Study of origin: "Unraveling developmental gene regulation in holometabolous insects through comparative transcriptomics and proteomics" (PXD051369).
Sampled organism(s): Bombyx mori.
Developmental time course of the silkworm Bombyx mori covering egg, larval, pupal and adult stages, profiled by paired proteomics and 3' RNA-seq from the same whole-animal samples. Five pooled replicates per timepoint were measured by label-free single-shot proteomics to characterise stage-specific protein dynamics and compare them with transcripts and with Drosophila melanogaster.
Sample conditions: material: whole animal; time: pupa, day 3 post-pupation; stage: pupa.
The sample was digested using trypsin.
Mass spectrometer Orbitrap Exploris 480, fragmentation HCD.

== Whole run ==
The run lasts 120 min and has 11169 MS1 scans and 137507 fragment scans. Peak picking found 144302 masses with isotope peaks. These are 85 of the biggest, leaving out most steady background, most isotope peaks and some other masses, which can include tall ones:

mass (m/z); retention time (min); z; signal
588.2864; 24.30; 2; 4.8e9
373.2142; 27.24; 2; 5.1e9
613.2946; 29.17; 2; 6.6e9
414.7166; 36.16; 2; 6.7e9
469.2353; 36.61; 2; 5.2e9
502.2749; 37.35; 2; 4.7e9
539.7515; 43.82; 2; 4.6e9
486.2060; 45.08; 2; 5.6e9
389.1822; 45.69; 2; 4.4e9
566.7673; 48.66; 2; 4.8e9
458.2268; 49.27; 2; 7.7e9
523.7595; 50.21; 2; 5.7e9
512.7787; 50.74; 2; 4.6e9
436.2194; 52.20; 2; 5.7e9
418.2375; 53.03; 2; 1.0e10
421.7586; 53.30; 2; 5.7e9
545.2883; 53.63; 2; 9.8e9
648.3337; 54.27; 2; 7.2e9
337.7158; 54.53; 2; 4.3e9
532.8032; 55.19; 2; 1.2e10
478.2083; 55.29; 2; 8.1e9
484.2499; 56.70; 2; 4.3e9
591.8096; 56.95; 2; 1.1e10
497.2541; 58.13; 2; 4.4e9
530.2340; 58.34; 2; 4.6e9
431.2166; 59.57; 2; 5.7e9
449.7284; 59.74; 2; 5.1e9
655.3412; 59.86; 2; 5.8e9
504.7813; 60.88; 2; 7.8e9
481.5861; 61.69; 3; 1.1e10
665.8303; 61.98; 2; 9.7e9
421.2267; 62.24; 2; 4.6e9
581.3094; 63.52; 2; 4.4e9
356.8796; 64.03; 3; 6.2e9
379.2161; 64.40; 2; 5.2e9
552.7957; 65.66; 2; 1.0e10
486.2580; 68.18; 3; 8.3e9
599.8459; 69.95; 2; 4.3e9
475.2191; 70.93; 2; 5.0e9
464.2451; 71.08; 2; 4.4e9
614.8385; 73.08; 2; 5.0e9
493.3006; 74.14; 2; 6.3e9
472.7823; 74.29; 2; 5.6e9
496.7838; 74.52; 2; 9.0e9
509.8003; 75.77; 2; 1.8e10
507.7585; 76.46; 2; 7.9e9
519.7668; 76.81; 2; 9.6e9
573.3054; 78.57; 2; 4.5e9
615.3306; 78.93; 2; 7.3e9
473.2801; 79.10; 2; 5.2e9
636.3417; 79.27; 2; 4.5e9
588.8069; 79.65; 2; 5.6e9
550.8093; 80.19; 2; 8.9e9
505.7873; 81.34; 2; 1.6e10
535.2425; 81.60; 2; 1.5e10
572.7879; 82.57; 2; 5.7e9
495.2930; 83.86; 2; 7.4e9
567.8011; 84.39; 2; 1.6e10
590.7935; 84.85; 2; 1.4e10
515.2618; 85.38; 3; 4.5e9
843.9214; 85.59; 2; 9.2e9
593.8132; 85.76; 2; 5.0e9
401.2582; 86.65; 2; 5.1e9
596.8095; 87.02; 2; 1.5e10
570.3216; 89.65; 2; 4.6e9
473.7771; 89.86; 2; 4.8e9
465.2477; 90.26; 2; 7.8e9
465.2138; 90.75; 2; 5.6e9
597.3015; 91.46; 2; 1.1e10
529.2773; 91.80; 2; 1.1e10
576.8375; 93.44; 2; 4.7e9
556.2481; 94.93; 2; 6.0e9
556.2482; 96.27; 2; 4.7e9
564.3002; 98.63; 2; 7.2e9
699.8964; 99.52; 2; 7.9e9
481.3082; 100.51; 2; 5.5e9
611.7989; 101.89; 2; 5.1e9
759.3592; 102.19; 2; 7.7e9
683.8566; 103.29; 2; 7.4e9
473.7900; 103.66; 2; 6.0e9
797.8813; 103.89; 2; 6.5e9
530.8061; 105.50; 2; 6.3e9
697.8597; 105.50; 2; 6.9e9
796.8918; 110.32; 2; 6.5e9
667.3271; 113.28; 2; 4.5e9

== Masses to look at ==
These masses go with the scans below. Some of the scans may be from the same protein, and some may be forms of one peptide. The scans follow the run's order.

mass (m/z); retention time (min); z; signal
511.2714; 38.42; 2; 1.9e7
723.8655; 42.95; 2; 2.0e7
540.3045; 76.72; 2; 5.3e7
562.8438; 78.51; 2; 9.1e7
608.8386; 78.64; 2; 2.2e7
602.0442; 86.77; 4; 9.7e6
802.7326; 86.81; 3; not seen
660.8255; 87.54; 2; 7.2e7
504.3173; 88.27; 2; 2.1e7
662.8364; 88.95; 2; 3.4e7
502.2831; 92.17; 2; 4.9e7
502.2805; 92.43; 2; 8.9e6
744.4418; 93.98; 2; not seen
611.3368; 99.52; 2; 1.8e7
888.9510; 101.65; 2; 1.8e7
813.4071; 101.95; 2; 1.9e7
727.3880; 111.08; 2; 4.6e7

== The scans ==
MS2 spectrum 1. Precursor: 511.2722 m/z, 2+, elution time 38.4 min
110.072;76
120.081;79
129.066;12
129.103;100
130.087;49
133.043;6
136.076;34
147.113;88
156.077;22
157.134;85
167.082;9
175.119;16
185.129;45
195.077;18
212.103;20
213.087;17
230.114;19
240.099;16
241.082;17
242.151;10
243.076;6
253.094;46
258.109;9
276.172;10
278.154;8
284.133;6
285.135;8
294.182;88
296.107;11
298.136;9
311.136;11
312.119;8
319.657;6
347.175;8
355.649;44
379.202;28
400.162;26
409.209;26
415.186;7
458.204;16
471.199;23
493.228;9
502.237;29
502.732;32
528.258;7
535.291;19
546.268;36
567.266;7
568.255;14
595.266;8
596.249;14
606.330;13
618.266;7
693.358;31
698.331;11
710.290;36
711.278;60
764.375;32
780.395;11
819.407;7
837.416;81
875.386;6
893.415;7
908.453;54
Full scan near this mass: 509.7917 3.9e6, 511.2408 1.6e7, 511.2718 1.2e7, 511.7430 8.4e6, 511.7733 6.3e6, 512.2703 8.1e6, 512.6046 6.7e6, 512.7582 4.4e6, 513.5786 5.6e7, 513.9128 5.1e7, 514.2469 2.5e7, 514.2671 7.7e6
Assignments: 147.113 = y1 +K, 278.154 = y2 +M, 379.202 = y3 +T, 535.291 = y5 +GV, 606.330 = y6 +A, 693.358 = y7 +S, 780.395 = y8 +S, 837.416 = y9 +G, 908.453 = y10 +A, 185.129 = b2 +LA, 242.151 = b3 +G, 129.103 = y1-H2O, 130.087 = y1-NH3, 819.407 = y9-H2O, 157.134 = a2
Potential peptides:
* LAGSSAGVTMK | very high, 99%
Source protein: Coatomer subunit gamma (A0A8R2ATF8)
Probable second peptide in the scan: QEAFHDFK/2 at m/z 511.24, with 258.109 = b2, 294.182 = y2, 409.209 = y3, 546.268 = y4, 764.375 = y6, 893.415 = y7

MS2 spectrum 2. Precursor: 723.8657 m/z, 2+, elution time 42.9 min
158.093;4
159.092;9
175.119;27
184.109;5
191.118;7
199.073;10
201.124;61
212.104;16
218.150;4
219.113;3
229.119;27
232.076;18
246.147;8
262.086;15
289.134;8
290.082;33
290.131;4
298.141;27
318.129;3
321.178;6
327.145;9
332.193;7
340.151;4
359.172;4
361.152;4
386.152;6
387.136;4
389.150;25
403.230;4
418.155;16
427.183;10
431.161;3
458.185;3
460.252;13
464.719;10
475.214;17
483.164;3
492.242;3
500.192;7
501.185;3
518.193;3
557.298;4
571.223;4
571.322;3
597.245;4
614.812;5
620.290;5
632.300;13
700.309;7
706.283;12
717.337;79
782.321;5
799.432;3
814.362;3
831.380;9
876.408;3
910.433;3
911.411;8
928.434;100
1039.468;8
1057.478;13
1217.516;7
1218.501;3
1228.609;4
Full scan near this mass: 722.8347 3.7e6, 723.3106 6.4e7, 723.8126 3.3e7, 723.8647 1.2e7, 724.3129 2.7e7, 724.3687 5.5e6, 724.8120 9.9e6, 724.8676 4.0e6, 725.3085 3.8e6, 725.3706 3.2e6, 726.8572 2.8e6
Assignments: none made
Potential peptides: unassigned
A peptide near this m/z would explain some peaks: DLC[Carbamidomethyl]EPNPC[Carbamidomethyl]GANAK/2 at m/z 723.31, with 218.150 = y2, 229.119 = b2, 332.193 = y3, 389.150 = b3, 403.230 = y4, 460.252 = y5, 518.193 = b4, 717.337 = y7, 831.380 = y8, 928.434 = y9, 1057.478 = y10

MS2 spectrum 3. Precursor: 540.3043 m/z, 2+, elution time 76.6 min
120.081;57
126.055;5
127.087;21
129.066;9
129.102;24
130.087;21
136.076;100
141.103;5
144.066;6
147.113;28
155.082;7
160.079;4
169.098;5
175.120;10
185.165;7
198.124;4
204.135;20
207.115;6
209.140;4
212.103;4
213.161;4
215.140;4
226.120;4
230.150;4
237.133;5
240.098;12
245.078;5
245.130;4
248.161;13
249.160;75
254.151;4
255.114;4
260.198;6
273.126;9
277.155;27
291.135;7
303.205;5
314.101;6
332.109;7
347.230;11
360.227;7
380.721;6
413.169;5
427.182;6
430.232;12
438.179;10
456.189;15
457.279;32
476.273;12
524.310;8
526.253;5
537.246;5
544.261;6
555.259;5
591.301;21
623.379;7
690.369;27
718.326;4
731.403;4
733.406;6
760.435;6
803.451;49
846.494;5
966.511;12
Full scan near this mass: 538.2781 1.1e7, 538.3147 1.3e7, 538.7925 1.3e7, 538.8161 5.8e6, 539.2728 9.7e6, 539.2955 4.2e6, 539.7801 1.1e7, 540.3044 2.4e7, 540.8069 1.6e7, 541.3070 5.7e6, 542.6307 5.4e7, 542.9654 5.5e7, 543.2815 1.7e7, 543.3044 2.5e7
Assignments: 147.113 = y1 +K, 260.198 = y2 +I, 347.230 = y3 +S, 476.273 = y4 +E, 591.301 = y5 +D, 690.369 = y6 +V, 803.451 = y7 +L, 966.511 = y8 +Y, 277.155 = b2 +LY, 129.102 = y1-H2O, 130.087 = y1-NH3, 249.160 = a2, 185.165 = int(LV-CO), 213.161 = int(LV), 245.078 = int(DE), 314.101 = int(DES-H2O), 332.109 = int(DES), 136.076 = imm. Y
Potential peptides:
* LYLVDESIK | very high, 99%
Source protein: Serpin-31 (100272195, C0J8I0)

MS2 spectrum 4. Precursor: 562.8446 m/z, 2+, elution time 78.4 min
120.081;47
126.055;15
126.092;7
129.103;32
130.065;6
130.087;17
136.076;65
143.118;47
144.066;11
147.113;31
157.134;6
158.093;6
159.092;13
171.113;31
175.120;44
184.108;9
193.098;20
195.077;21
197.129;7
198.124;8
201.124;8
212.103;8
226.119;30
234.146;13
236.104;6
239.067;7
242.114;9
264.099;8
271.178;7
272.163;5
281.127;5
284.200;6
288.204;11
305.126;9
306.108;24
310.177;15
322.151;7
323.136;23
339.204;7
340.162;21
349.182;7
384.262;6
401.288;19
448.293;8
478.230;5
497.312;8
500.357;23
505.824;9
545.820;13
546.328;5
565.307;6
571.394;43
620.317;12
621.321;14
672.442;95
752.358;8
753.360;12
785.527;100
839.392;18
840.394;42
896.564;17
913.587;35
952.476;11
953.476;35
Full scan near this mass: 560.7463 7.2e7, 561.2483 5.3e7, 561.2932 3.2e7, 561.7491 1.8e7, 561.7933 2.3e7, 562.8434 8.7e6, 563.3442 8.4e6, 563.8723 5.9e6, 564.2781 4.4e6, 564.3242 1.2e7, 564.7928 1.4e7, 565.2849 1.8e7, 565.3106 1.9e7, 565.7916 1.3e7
Assignments: 175.120 = y1 +R, 288.204 = y2 +I, 401.288 = y3 +I, 500.357 = y4 +V, 571.394 = y5 +A, 672.442 = y6 +T, 785.527 = y7 +L, 913.587 = y8 +Q, 505.824 = y9²⁺ +P, 212.103 = b2 +NP, 340.162 = b3 +Q, 158.093 = y1-NH3, 271.178 = y2-NH3, 384.262 = y3-NH3, 896.564 = y8-NH3, 448.293 = y8-H2O²⁺, 497.312 = y9-NH3²⁺, 195.077 = b2-NH3, 322.151 = b3-H2O, 323.136 = b3-NH3, 184.108 = a2, 143.118 = int(AV-CO), 171.113 = int(AV), 198.124 = int(PQ-CO), 226.119 = int(PQ), 272.163 = int(TAV), 284.200 = int(AVI), 339.204 = int(PQL)
Potential peptides:
* NPQLTAVIIR | very high, 99%
Source protein: Serpin-31 (100272195, C0J8I0)

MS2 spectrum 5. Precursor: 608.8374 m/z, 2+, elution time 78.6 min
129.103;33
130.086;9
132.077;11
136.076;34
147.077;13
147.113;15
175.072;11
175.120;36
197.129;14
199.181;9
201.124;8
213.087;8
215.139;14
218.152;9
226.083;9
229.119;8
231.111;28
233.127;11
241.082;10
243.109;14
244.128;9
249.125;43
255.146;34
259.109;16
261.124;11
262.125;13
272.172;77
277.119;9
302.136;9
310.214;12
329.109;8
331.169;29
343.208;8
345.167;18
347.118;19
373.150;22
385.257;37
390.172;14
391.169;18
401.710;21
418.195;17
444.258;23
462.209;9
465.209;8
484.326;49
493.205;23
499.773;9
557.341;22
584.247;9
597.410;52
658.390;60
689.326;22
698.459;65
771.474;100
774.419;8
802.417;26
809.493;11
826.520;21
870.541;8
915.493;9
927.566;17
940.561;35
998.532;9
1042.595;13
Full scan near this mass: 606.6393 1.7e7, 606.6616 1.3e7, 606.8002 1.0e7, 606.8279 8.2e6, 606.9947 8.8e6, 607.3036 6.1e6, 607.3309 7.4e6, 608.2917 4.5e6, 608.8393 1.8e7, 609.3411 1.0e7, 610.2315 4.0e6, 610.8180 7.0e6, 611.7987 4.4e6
Assignments: 175.120 = y1 +R, 272.172 = y2 +P, 385.257 = y3 +I, 484.326 = y4 +V, 597.410 = y5 +L, 698.459 = y6 +T, 826.520 = y7 +Q, 940.561 = y8 +N, 277.119 = b2 +EF, 255.146 = y2-NH3, 809.493 = y7-NH3, 259.109 = b2-H2O, 373.150 = b3-H2O, 249.125 = a2, 310.214 = int(VIP)
Potential peptides:
* EFNQTLVIPR | very high, 99%
Source protein: Coatomer subunit gamma (A0A8R2ATF8)

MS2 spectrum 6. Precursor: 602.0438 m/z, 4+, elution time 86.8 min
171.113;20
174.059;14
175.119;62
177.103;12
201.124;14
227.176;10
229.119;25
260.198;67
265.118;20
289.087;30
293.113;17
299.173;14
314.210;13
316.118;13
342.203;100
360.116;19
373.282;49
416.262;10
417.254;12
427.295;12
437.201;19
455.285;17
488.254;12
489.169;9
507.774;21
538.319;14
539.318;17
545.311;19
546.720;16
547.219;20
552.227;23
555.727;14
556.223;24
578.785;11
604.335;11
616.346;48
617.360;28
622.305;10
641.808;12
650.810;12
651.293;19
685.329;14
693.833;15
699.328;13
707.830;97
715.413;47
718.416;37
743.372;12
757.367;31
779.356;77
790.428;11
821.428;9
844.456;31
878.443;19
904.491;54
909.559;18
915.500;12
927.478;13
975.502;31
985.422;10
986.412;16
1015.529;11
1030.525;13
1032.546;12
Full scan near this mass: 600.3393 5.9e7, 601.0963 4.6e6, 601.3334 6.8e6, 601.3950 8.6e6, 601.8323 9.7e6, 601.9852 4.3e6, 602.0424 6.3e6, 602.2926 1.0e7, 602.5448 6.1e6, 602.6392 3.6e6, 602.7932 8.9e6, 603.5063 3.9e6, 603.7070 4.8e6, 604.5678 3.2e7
Assignments: 175.119 = y1 +R, 437.201 = y3 +MM, 552.227 = y4 +D, 651.293 = y5 +V, 779.356 = y7 +GA, 790.428 = b6, 927.478 = b7 +H, 578.785 = b9²⁺ +DN, 622.305 = b10²⁺ +S, 650.810 = b11²⁺ +G, 707.830 = b12²⁺ +N, 757.367 = b13²⁺ +V, 641.808 = b11-H2O²⁺, 699.328 = b12-NH3²⁺
Potential peptides:
* IFREPFHDNSGNVIGAVDMMR | very high, 99%
Source protein: Serpin-31 (100272195, C0J8I0)

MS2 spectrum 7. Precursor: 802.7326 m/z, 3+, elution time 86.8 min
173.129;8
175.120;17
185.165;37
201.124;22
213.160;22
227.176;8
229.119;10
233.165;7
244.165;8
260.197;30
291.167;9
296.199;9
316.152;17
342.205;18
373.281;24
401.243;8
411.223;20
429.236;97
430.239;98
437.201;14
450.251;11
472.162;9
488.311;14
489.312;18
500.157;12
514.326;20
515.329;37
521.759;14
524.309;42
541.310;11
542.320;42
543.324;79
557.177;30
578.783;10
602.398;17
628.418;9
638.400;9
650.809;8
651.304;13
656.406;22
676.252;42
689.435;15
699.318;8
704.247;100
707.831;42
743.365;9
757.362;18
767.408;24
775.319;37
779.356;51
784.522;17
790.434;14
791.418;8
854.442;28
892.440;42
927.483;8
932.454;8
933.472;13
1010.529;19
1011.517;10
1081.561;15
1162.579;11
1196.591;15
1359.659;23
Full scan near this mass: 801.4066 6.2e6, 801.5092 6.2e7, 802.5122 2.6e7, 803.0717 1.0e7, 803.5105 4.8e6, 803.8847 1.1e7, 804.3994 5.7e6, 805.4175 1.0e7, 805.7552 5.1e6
Assignments: 175.120 = y1 +R, 437.201 = y3 +MM, 779.356 = y7, 892.440 = y8 +I, 1162.579 = y11 +GNV, 790.434 = b6, 927.483 = b7 +H, 521.759 = b8²⁺ +D, 578.783 = b9²⁺ +N, 650.809 = b11²⁺ +SG, 707.831 = b12²⁺ +N, 757.362 = b13²⁺ +V, 699.318 = b12-NH3²⁺, 233.165 = a2
Potential peptides:
* IFREPFHDNSGNVIGAVDMMR with an M+1 precursor | high, 90%
Source protein: Serpin-31 (100272195, C0J8I0)

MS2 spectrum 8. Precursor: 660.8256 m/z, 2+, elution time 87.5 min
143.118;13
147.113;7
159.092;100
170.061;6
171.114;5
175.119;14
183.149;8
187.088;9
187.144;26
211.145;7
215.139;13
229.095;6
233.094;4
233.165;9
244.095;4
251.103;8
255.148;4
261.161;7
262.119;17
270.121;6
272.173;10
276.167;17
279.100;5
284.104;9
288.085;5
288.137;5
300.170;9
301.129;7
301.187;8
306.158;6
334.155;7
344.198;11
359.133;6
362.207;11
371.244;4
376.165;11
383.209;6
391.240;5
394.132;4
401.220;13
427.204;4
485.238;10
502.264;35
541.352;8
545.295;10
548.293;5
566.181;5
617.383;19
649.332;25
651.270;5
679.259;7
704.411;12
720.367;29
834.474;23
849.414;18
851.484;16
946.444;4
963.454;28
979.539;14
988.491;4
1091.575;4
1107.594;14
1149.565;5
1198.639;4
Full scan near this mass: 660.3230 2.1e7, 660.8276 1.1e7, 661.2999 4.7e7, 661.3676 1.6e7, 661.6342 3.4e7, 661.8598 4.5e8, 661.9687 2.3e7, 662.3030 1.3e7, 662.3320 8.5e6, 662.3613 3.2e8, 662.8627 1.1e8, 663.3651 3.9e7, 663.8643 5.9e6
Assignments: 175.119 = y1 +R, 276.167 = y2 +T, 502.264 = y4 +PE, 649.332 = y5 +F, 720.367 = y6 +A, 849.414 = y7 +E, 963.454 = y8 +N, 171.114 = b2 +GL, 485.238 = y4-NH3, 143.118 = a2, 244.095 = int(NE), 300.170 = int(LW), 301.129 = int(WN), 159.092 = imm. W
Potential peptides:
* GLWNEAFPETR with an M+1 precursor | very high, 99%
Source protein: Serpin-31 (100272195, C0J8I0)

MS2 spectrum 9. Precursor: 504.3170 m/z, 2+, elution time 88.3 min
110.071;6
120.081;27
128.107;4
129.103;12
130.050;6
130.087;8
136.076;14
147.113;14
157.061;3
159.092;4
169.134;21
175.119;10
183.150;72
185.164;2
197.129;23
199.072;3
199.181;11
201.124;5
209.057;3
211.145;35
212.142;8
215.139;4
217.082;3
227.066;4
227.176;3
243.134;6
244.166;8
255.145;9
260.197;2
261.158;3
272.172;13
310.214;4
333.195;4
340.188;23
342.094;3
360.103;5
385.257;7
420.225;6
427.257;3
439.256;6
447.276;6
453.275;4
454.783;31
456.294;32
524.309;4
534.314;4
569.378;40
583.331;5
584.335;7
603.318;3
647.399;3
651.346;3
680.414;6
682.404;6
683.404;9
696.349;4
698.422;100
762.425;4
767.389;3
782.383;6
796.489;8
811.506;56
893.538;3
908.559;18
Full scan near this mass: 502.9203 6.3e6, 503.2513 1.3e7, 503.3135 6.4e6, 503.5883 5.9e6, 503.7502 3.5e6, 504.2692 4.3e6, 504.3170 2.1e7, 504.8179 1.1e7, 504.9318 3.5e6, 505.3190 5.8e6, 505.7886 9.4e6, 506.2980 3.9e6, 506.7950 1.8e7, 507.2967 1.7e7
Assignments: 175.119 = y1 +R, 272.172 = y2 +P, 385.257 = y3 +I, 456.294 = y4 +A, 569.378 = y5 +I, 698.422 = y6 +E, 811.506 = y7 +I, 908.559 = y8 +P, 454.783 = y8²⁺, 197.129 = b2 +VP, 310.214 = b3 +I, 439.256 = b4 +E, 255.145 = y2-NH3, 680.414 = y6-H2O, 169.134 = a2, 183.150 = int(PI-CO), 211.145 = int(PI), 215.139 = int(IE-CO), 243.134 = int(IE), 340.188 = int(PIE), 427.257 = int(IEIA), 453.275 = int(PIEI), 524.309 = int(PIEIA)
Potential peptides:
* VPIEIAIPR | very high, 99%
Source protein: Serpin-31 (100272195, C0J8I0)

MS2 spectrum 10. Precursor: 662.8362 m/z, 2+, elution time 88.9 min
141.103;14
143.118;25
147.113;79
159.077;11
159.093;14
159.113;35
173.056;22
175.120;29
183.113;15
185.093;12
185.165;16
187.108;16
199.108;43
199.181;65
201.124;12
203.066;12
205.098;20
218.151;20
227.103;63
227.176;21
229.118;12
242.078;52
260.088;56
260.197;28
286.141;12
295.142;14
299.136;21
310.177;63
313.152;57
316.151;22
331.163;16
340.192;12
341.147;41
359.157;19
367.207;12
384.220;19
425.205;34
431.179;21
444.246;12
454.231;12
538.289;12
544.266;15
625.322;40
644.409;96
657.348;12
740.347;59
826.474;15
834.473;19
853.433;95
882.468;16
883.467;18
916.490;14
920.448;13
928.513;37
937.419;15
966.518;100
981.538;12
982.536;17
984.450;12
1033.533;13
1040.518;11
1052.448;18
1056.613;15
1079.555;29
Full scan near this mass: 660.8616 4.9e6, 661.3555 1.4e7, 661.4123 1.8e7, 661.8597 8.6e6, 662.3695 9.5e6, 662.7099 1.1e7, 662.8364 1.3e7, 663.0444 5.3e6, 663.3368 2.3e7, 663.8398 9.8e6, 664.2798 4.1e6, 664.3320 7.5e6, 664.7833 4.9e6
Assignments: 147.113 = y1 +K, 310.177 = y2 +Y, 425.205 = y3 +D, 538.289 = y4 +L, 625.322 = y5 +S, 740.347 = y6 +D, 853.433 = y7 +L, 966.518 = y8 +L, 173.056 = b2 +GD, 260.088 = b3 +S, 359.157 = b4 +V, 242.078 = b3-H2O, 341.147 = b4-H2O, 454.231 = b5-H2O, 331.163 = a4, 316.151 = int(LDS), 431.179 = int(DSLD)
Potential peptides:
* GDSVLLDSLDYK | very high, 99%
Source protein: Serpin-31 (100272195, C0J8I0)

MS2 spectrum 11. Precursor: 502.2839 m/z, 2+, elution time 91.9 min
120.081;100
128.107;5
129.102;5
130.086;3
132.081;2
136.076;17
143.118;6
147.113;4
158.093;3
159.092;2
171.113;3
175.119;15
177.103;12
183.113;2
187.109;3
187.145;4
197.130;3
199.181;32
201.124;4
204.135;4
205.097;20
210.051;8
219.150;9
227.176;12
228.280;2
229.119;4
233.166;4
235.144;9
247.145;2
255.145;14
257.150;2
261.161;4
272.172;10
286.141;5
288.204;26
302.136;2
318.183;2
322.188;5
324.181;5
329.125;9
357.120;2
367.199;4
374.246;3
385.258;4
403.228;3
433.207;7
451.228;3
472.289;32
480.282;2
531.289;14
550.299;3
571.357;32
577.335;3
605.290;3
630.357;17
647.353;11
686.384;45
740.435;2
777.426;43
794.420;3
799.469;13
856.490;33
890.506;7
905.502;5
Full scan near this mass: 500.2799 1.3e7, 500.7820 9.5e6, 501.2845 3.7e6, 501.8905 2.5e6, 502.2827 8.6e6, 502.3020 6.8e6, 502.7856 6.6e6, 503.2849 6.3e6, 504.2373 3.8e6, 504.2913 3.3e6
Assignments: 175.119 = y1 +R, 272.172 = y2 +P, 385.258 = y3 +L, 472.289 = y4 +S, 571.357 = y5 +V, 686.384 = y6 +D, 799.469 = y7 +L, 856.490 = y8 +G, 205.097 = b2 +FG, 318.183 = b3 +L, 433.207 = b4 +D, 158.093 = y1-NH3, 255.145 = y2-NH3, 177.103 = a2, 143.118 = int(GL-CO), 171.113 = int(GL), 183.113 = int(SL-H2O), 187.109 = int(VS), 201.124 = int(SL), 229.119 = int(LD), 286.141 = int(GLD), 302.136 = int(DVS), 120.081 = imm. F
Potential peptides:
* FGLDVSLPR | very high, 99%
Source protein: Serpin-31 (100272195, C0J8I0)

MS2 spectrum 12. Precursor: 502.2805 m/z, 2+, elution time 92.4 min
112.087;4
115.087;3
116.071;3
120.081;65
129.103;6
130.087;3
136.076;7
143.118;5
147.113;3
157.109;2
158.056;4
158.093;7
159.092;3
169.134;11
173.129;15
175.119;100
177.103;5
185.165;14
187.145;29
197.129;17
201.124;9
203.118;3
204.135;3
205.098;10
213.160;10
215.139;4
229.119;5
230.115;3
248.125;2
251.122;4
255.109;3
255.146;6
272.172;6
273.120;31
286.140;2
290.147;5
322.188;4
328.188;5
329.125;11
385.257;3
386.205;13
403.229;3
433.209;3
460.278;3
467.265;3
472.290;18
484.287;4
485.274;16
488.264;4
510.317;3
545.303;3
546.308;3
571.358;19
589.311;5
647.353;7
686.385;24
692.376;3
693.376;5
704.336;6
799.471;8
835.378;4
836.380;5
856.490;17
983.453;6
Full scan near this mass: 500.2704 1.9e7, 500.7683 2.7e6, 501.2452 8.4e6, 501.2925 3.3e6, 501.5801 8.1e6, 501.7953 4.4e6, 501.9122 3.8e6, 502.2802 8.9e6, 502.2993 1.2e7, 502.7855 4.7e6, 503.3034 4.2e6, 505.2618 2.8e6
The same precursor as scan 11. Shared peaks include that scan's y1, y2, y3, y4, y5, y6, y7 and y8.
Assignments: 175.119 = y1 +R, 272.172 = y2 +P, 385.257 = y3 +L, 472.290 = y4 +S, 571.358 = y5 +V, 686.385 = y6 +D, 799.471 = y7 +L, 856.490 = y8 +G, 205.098 = b2 +FG, 433.209 = b4 +LD, 157.109 = y1-H2O, 158.093 = y1-NH3, 255.146 = y2-NH3, 177.103 = a2, 173.129 = int(SL-CO), 201.124 = int(SL), 229.119 = int(LD), 286.140 = int(GLD), 328.188 = int(LDV), 112.087 = imm. R-NH3, 120.081 = imm. F
Potential peptides:
* FGLDVSLPR | high, 90%
Source protein: Serpin-31 (100272195, C0J8I0)

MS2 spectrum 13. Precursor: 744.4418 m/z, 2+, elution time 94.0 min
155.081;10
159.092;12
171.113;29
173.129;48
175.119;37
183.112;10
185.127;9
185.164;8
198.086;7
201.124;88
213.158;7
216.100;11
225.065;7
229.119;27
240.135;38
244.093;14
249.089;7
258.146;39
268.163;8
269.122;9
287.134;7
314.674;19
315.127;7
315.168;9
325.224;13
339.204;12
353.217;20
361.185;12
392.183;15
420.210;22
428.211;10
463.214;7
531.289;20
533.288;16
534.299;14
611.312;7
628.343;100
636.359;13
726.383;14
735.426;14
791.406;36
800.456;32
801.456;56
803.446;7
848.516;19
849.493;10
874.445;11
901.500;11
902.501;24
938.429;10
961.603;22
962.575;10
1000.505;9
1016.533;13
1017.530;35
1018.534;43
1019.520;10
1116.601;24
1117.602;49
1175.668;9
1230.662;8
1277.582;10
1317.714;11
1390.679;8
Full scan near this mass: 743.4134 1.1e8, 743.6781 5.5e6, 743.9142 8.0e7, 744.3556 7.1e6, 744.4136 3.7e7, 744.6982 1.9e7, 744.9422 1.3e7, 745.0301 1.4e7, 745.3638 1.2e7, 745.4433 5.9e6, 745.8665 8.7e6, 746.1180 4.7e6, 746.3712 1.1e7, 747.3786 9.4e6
Assignments: 636.359 = y6, 735.426 = y7 +V, 848.516 = y8 +I, 961.603 = y9 +I, 1175.668 = y11 +DV, 185.127 = b2 +LA, 428.211 = b4 +QD
Potential peptides:
* LAQDVIIVTSSLTK | high, 90%
Source protein: Coatomer subunit gamma (A0A8R2ATF8)
Probable second peptide in the scan: DLYANTVLSGGTTM[Oxidation]YPGIADR/3 at m/z 744.36, with 175.119 = y1, 229.119 = b2, 361.185 = y3, 392.183 = b3, 531.289 = y5, 628.343 = y6, 791.406 = y7

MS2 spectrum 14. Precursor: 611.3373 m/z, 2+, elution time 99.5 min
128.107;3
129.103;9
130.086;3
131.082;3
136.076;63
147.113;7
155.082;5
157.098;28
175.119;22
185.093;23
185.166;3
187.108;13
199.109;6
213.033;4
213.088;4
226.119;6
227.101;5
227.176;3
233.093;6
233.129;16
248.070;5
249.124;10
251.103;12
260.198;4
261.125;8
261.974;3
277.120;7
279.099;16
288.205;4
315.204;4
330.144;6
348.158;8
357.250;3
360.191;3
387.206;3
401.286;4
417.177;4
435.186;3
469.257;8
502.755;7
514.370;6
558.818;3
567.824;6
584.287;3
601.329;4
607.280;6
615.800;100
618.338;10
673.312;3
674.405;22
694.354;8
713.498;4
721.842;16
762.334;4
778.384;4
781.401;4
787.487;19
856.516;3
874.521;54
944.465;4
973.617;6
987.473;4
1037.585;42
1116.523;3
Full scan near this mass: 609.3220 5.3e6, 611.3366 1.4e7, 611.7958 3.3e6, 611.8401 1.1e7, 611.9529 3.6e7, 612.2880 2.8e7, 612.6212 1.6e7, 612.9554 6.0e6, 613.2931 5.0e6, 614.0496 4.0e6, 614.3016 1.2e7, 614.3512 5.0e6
Assignments: 175.119 = y1 +R, 288.205 = y2 +I, 401.286 = y3 +L, 514.370 = y4 +L, 674.405 = y5 +C[Carbamidomethyl], 787.487 = y6 +L, 874.521 = y7 +S, 1037.585 = y8 +Y, 567.824 = y9²⁺ +P, 185.093 = b2 +SP, 348.158 = b3 +Y, 435.186 = b4 +S, 856.516 = y7-H2O, 558.818 = y9-H2O²⁺, 330.144 = b3-H2O, 417.177 = b4-H2O, 157.098 = a2, 227.176 = int(LL), 233.093 = int(YS-H2O), 233.129 = int(PY-CO), 251.103 = int(YS), 261.125 = int(PY), 387.206 = int(LC[Carbamidomethyl]L), 136.076 = imm. Y
Potential peptides:
* SPYSLC[Carbamidomethyl]LLIR | very high, 99%
Source protein: Coatomer subunit gamma (A0A8R2ATF8)

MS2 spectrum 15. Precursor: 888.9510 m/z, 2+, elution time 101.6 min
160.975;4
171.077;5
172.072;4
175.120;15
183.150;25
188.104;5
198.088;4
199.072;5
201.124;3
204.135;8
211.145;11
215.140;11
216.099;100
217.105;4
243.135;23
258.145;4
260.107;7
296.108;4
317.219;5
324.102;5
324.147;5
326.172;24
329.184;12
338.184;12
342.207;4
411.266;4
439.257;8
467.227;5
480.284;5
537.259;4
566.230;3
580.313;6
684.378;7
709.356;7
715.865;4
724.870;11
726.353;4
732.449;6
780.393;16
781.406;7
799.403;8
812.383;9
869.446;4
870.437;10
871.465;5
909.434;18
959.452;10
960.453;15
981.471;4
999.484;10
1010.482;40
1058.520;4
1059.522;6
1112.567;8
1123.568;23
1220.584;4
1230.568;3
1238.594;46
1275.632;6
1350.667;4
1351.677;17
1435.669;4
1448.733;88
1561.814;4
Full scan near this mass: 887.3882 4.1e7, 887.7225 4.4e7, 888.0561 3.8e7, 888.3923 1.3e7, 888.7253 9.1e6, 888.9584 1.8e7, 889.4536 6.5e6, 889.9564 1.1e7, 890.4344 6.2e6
Assignments: 175.120 = y1 +R, 338.184 = y2 +Y, 467.227 = y3 +E, 580.313 = y4 +I, 709.356 = y5 +E, 780.393 = y6 +A, 909.434 = y7 +E, 1010.482 = y8 +T, 1123.568 = y9 +L, 1238.594 = y10 +D, 1351.677 = y11 +I, 1448.733 = y12 +P, 724.870 = y12²⁺, 1561.814 = y13 +L, 781.406 = y13²⁺, 216.099 = b2 +TN, 329.184 = b3 +L, 1220.584 = y10-H2O, 715.865 = y12-H2O²⁺, 198.088 = b2-H2O, 199.072 = b2-NH3, 188.104 = a2, 183.150 = int(LP-CO), 211.145 = int(LP), 215.140 = int(LT), 243.135 = int(EI), 326.172 = int(PID), 342.207 = int(IDL), 439.257 = int(LPID)
Potential peptides:
* TNLPIDLTEAEIEYR | high, 90%
Source protein: Coatomer subunit gamma (A0A8R2ATF8)

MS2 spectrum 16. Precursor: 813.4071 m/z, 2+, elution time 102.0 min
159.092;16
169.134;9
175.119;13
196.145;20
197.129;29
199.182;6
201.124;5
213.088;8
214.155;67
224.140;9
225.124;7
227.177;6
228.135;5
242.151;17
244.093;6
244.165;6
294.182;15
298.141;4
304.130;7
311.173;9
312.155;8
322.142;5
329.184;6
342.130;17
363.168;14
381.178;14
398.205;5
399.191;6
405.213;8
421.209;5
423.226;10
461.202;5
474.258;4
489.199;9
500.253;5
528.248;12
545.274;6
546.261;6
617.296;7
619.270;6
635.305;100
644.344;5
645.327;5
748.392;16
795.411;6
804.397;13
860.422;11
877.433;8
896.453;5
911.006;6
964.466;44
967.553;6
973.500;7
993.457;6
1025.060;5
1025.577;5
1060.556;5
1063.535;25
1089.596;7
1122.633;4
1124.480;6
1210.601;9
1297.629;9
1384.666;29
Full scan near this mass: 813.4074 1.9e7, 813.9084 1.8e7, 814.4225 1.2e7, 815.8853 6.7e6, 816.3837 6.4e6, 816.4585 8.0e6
Assignments: 294.182 = y2 +FK, 423.226 = y3 +E, 635.305 = y5 +PD, 748.392 = y6 +I, 877.433 = y7 +E, 964.466 = y8 +S, 1063.535 = y9 +V, 1210.601 = y10 +F, 1297.629 = y11 +S, 1384.666 = y12 +S, 242.151 = b2 +QI, 329.184 = b3 +S, 405.213 = y3-H2O, 617.296 = y5-H2O, 224.140 = b2-H2O, 225.124 = b2-NH3, 311.173 = b3-H2O, 312.155 = b3-NH3, 398.205 = b4-H2O, 399.191 = b4-NH3, 545.274 = b5-H2O, 546.261 = b5-NH3, 644.344 = b6-H2O, 645.327 = b6-NH3, 860.422 = b8-H2O, 973.500 = b9-H2O, 214.155 = a2, 804.397 = precursor-H2O²⁺, 201.124 = int(IS), 213.088 = int(PD), 304.130 = int(SSF-H2O), 322.142 = int(SSF), 342.130 = int(PDE), 421.209 = int(SSFV), 489.199 = int(PDEF)
Potential peptides:
* QISSFVSEIPDEFK | very high, 99%
Source protein: Coatomer subunit gamma (A0A8R2ATF8)

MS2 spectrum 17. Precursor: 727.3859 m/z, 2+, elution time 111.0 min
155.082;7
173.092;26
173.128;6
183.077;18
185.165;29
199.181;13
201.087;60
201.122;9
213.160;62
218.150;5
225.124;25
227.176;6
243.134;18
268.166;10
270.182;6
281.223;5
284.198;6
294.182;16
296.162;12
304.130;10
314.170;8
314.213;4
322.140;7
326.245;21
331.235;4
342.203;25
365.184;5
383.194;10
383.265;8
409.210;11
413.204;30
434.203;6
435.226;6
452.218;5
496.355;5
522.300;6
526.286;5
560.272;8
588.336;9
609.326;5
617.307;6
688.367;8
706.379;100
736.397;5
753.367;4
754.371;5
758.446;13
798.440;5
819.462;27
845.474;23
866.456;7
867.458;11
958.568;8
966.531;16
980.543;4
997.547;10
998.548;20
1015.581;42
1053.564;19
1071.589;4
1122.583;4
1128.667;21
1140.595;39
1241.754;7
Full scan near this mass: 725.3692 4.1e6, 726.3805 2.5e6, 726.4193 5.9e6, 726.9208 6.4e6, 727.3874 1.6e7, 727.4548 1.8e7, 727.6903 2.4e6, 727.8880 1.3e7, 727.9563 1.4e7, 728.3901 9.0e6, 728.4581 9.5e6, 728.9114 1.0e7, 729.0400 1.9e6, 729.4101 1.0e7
Assignments: 294.182 = y2 +FK, 409.210 = y3 +N[Deamidated], 609.326 = y5 +SL, 706.379 = y6 +P, 819.462 = y7 +L, 966.531 = y8 +F, 1053.564 = y9 +S, 1140.595 = y10 +S, 201.087 = b2 +EA, 314.170 = b3 +I, 688.367 = y6-H2O, 1122.583 = y10-H2O, 183.077 = b2-H2O, 296.162 = b3-H2O, 383.194 = b4-H2O, 173.092 = a2, 173.128 = int(IS-CO), 201.122 = int(IS), 304.130 = int(SSF-H2O), 322.140 = int(SSF), 413.204 = int(PSLN[Deamidated]), 435.226 = int(ISSF), 560.272 = int(PSLN[Deamidated]F)
Potential peptides:
* EAISSFLPSLN[Deamidated]FK | very high, 99%
Source protein: Serpin-31 (100272195, C0J8I0)

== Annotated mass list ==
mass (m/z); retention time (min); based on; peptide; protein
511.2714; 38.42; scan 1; LAGSSAGVTMK; Coatomer subunit gamma (A0A8R2ATF8)
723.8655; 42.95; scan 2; not assigned; -
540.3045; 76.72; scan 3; LYLVDESIK; Serpin-31 (C0J8I0)
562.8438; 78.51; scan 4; NPQLTAVIIR; Serpin-31 (C0J8I0)
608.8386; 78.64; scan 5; EFNQTLVIPR; Coatomer subunit gamma (A0A8R2ATF8)
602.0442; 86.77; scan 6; IFREPFHDNSGNVIGAVDMMR; Serpin-31 (C0J8I0)
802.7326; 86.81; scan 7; IFREPFHDNSGNVIGAVDMMR with an M+1 precursor; Serpin-31 (C0J8I0)
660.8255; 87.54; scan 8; GLWNEAFPETR with an M+1 precursor; Serpin-31 (C0J8I0)
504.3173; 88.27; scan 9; VPIEIAIPR; Serpin-31 (C0J8I0)
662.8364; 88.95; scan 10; GDSVLLDSLDYK; Serpin-31 (C0J8I0)
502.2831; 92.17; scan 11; FGLDVSLPR; Serpin-31 (C0J8I0)
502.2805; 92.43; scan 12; FGLDVSLPR; Serpin-31 (C0J8I0)
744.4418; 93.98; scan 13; LAQDVIIVTSSLTK; Coatomer subunit gamma (A0A8R2ATF8)
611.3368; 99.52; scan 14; SPYSLC[Carbamidomethyl]LLIR; Coatomer subunit gamma (A0A8R2ATF8)
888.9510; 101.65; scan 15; TNLPIDLTEAEIEYR; Coatomer subunit gamma (A0A8R2ATF8)
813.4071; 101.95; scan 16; QISSFVSEIPDEFK; Coatomer subunit gamma (A0A8R2ATF8)
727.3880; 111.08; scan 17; EAISSFLPSLN[Deamidated]FK; Serpin-31 (C0J8I0)

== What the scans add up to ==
- Scans 1, 5, 13, 14, 15 and 16: 6 peptides of Coatomer subunit gamma (A0A8R2ATF8). These scans cover residues 33-42, 98-111, 225-234, 362-375, 626-640 and 834-844 of its 863 residues.
- Scans 3, 4, 6, 7, 8, 9, 10, 11, 12 and 17: 8 peptides of Serpin-31 (100272195, C0J8I0). These scans cover residues 67-75, 78-86, 111-177 and 239-247 of its 347 residues.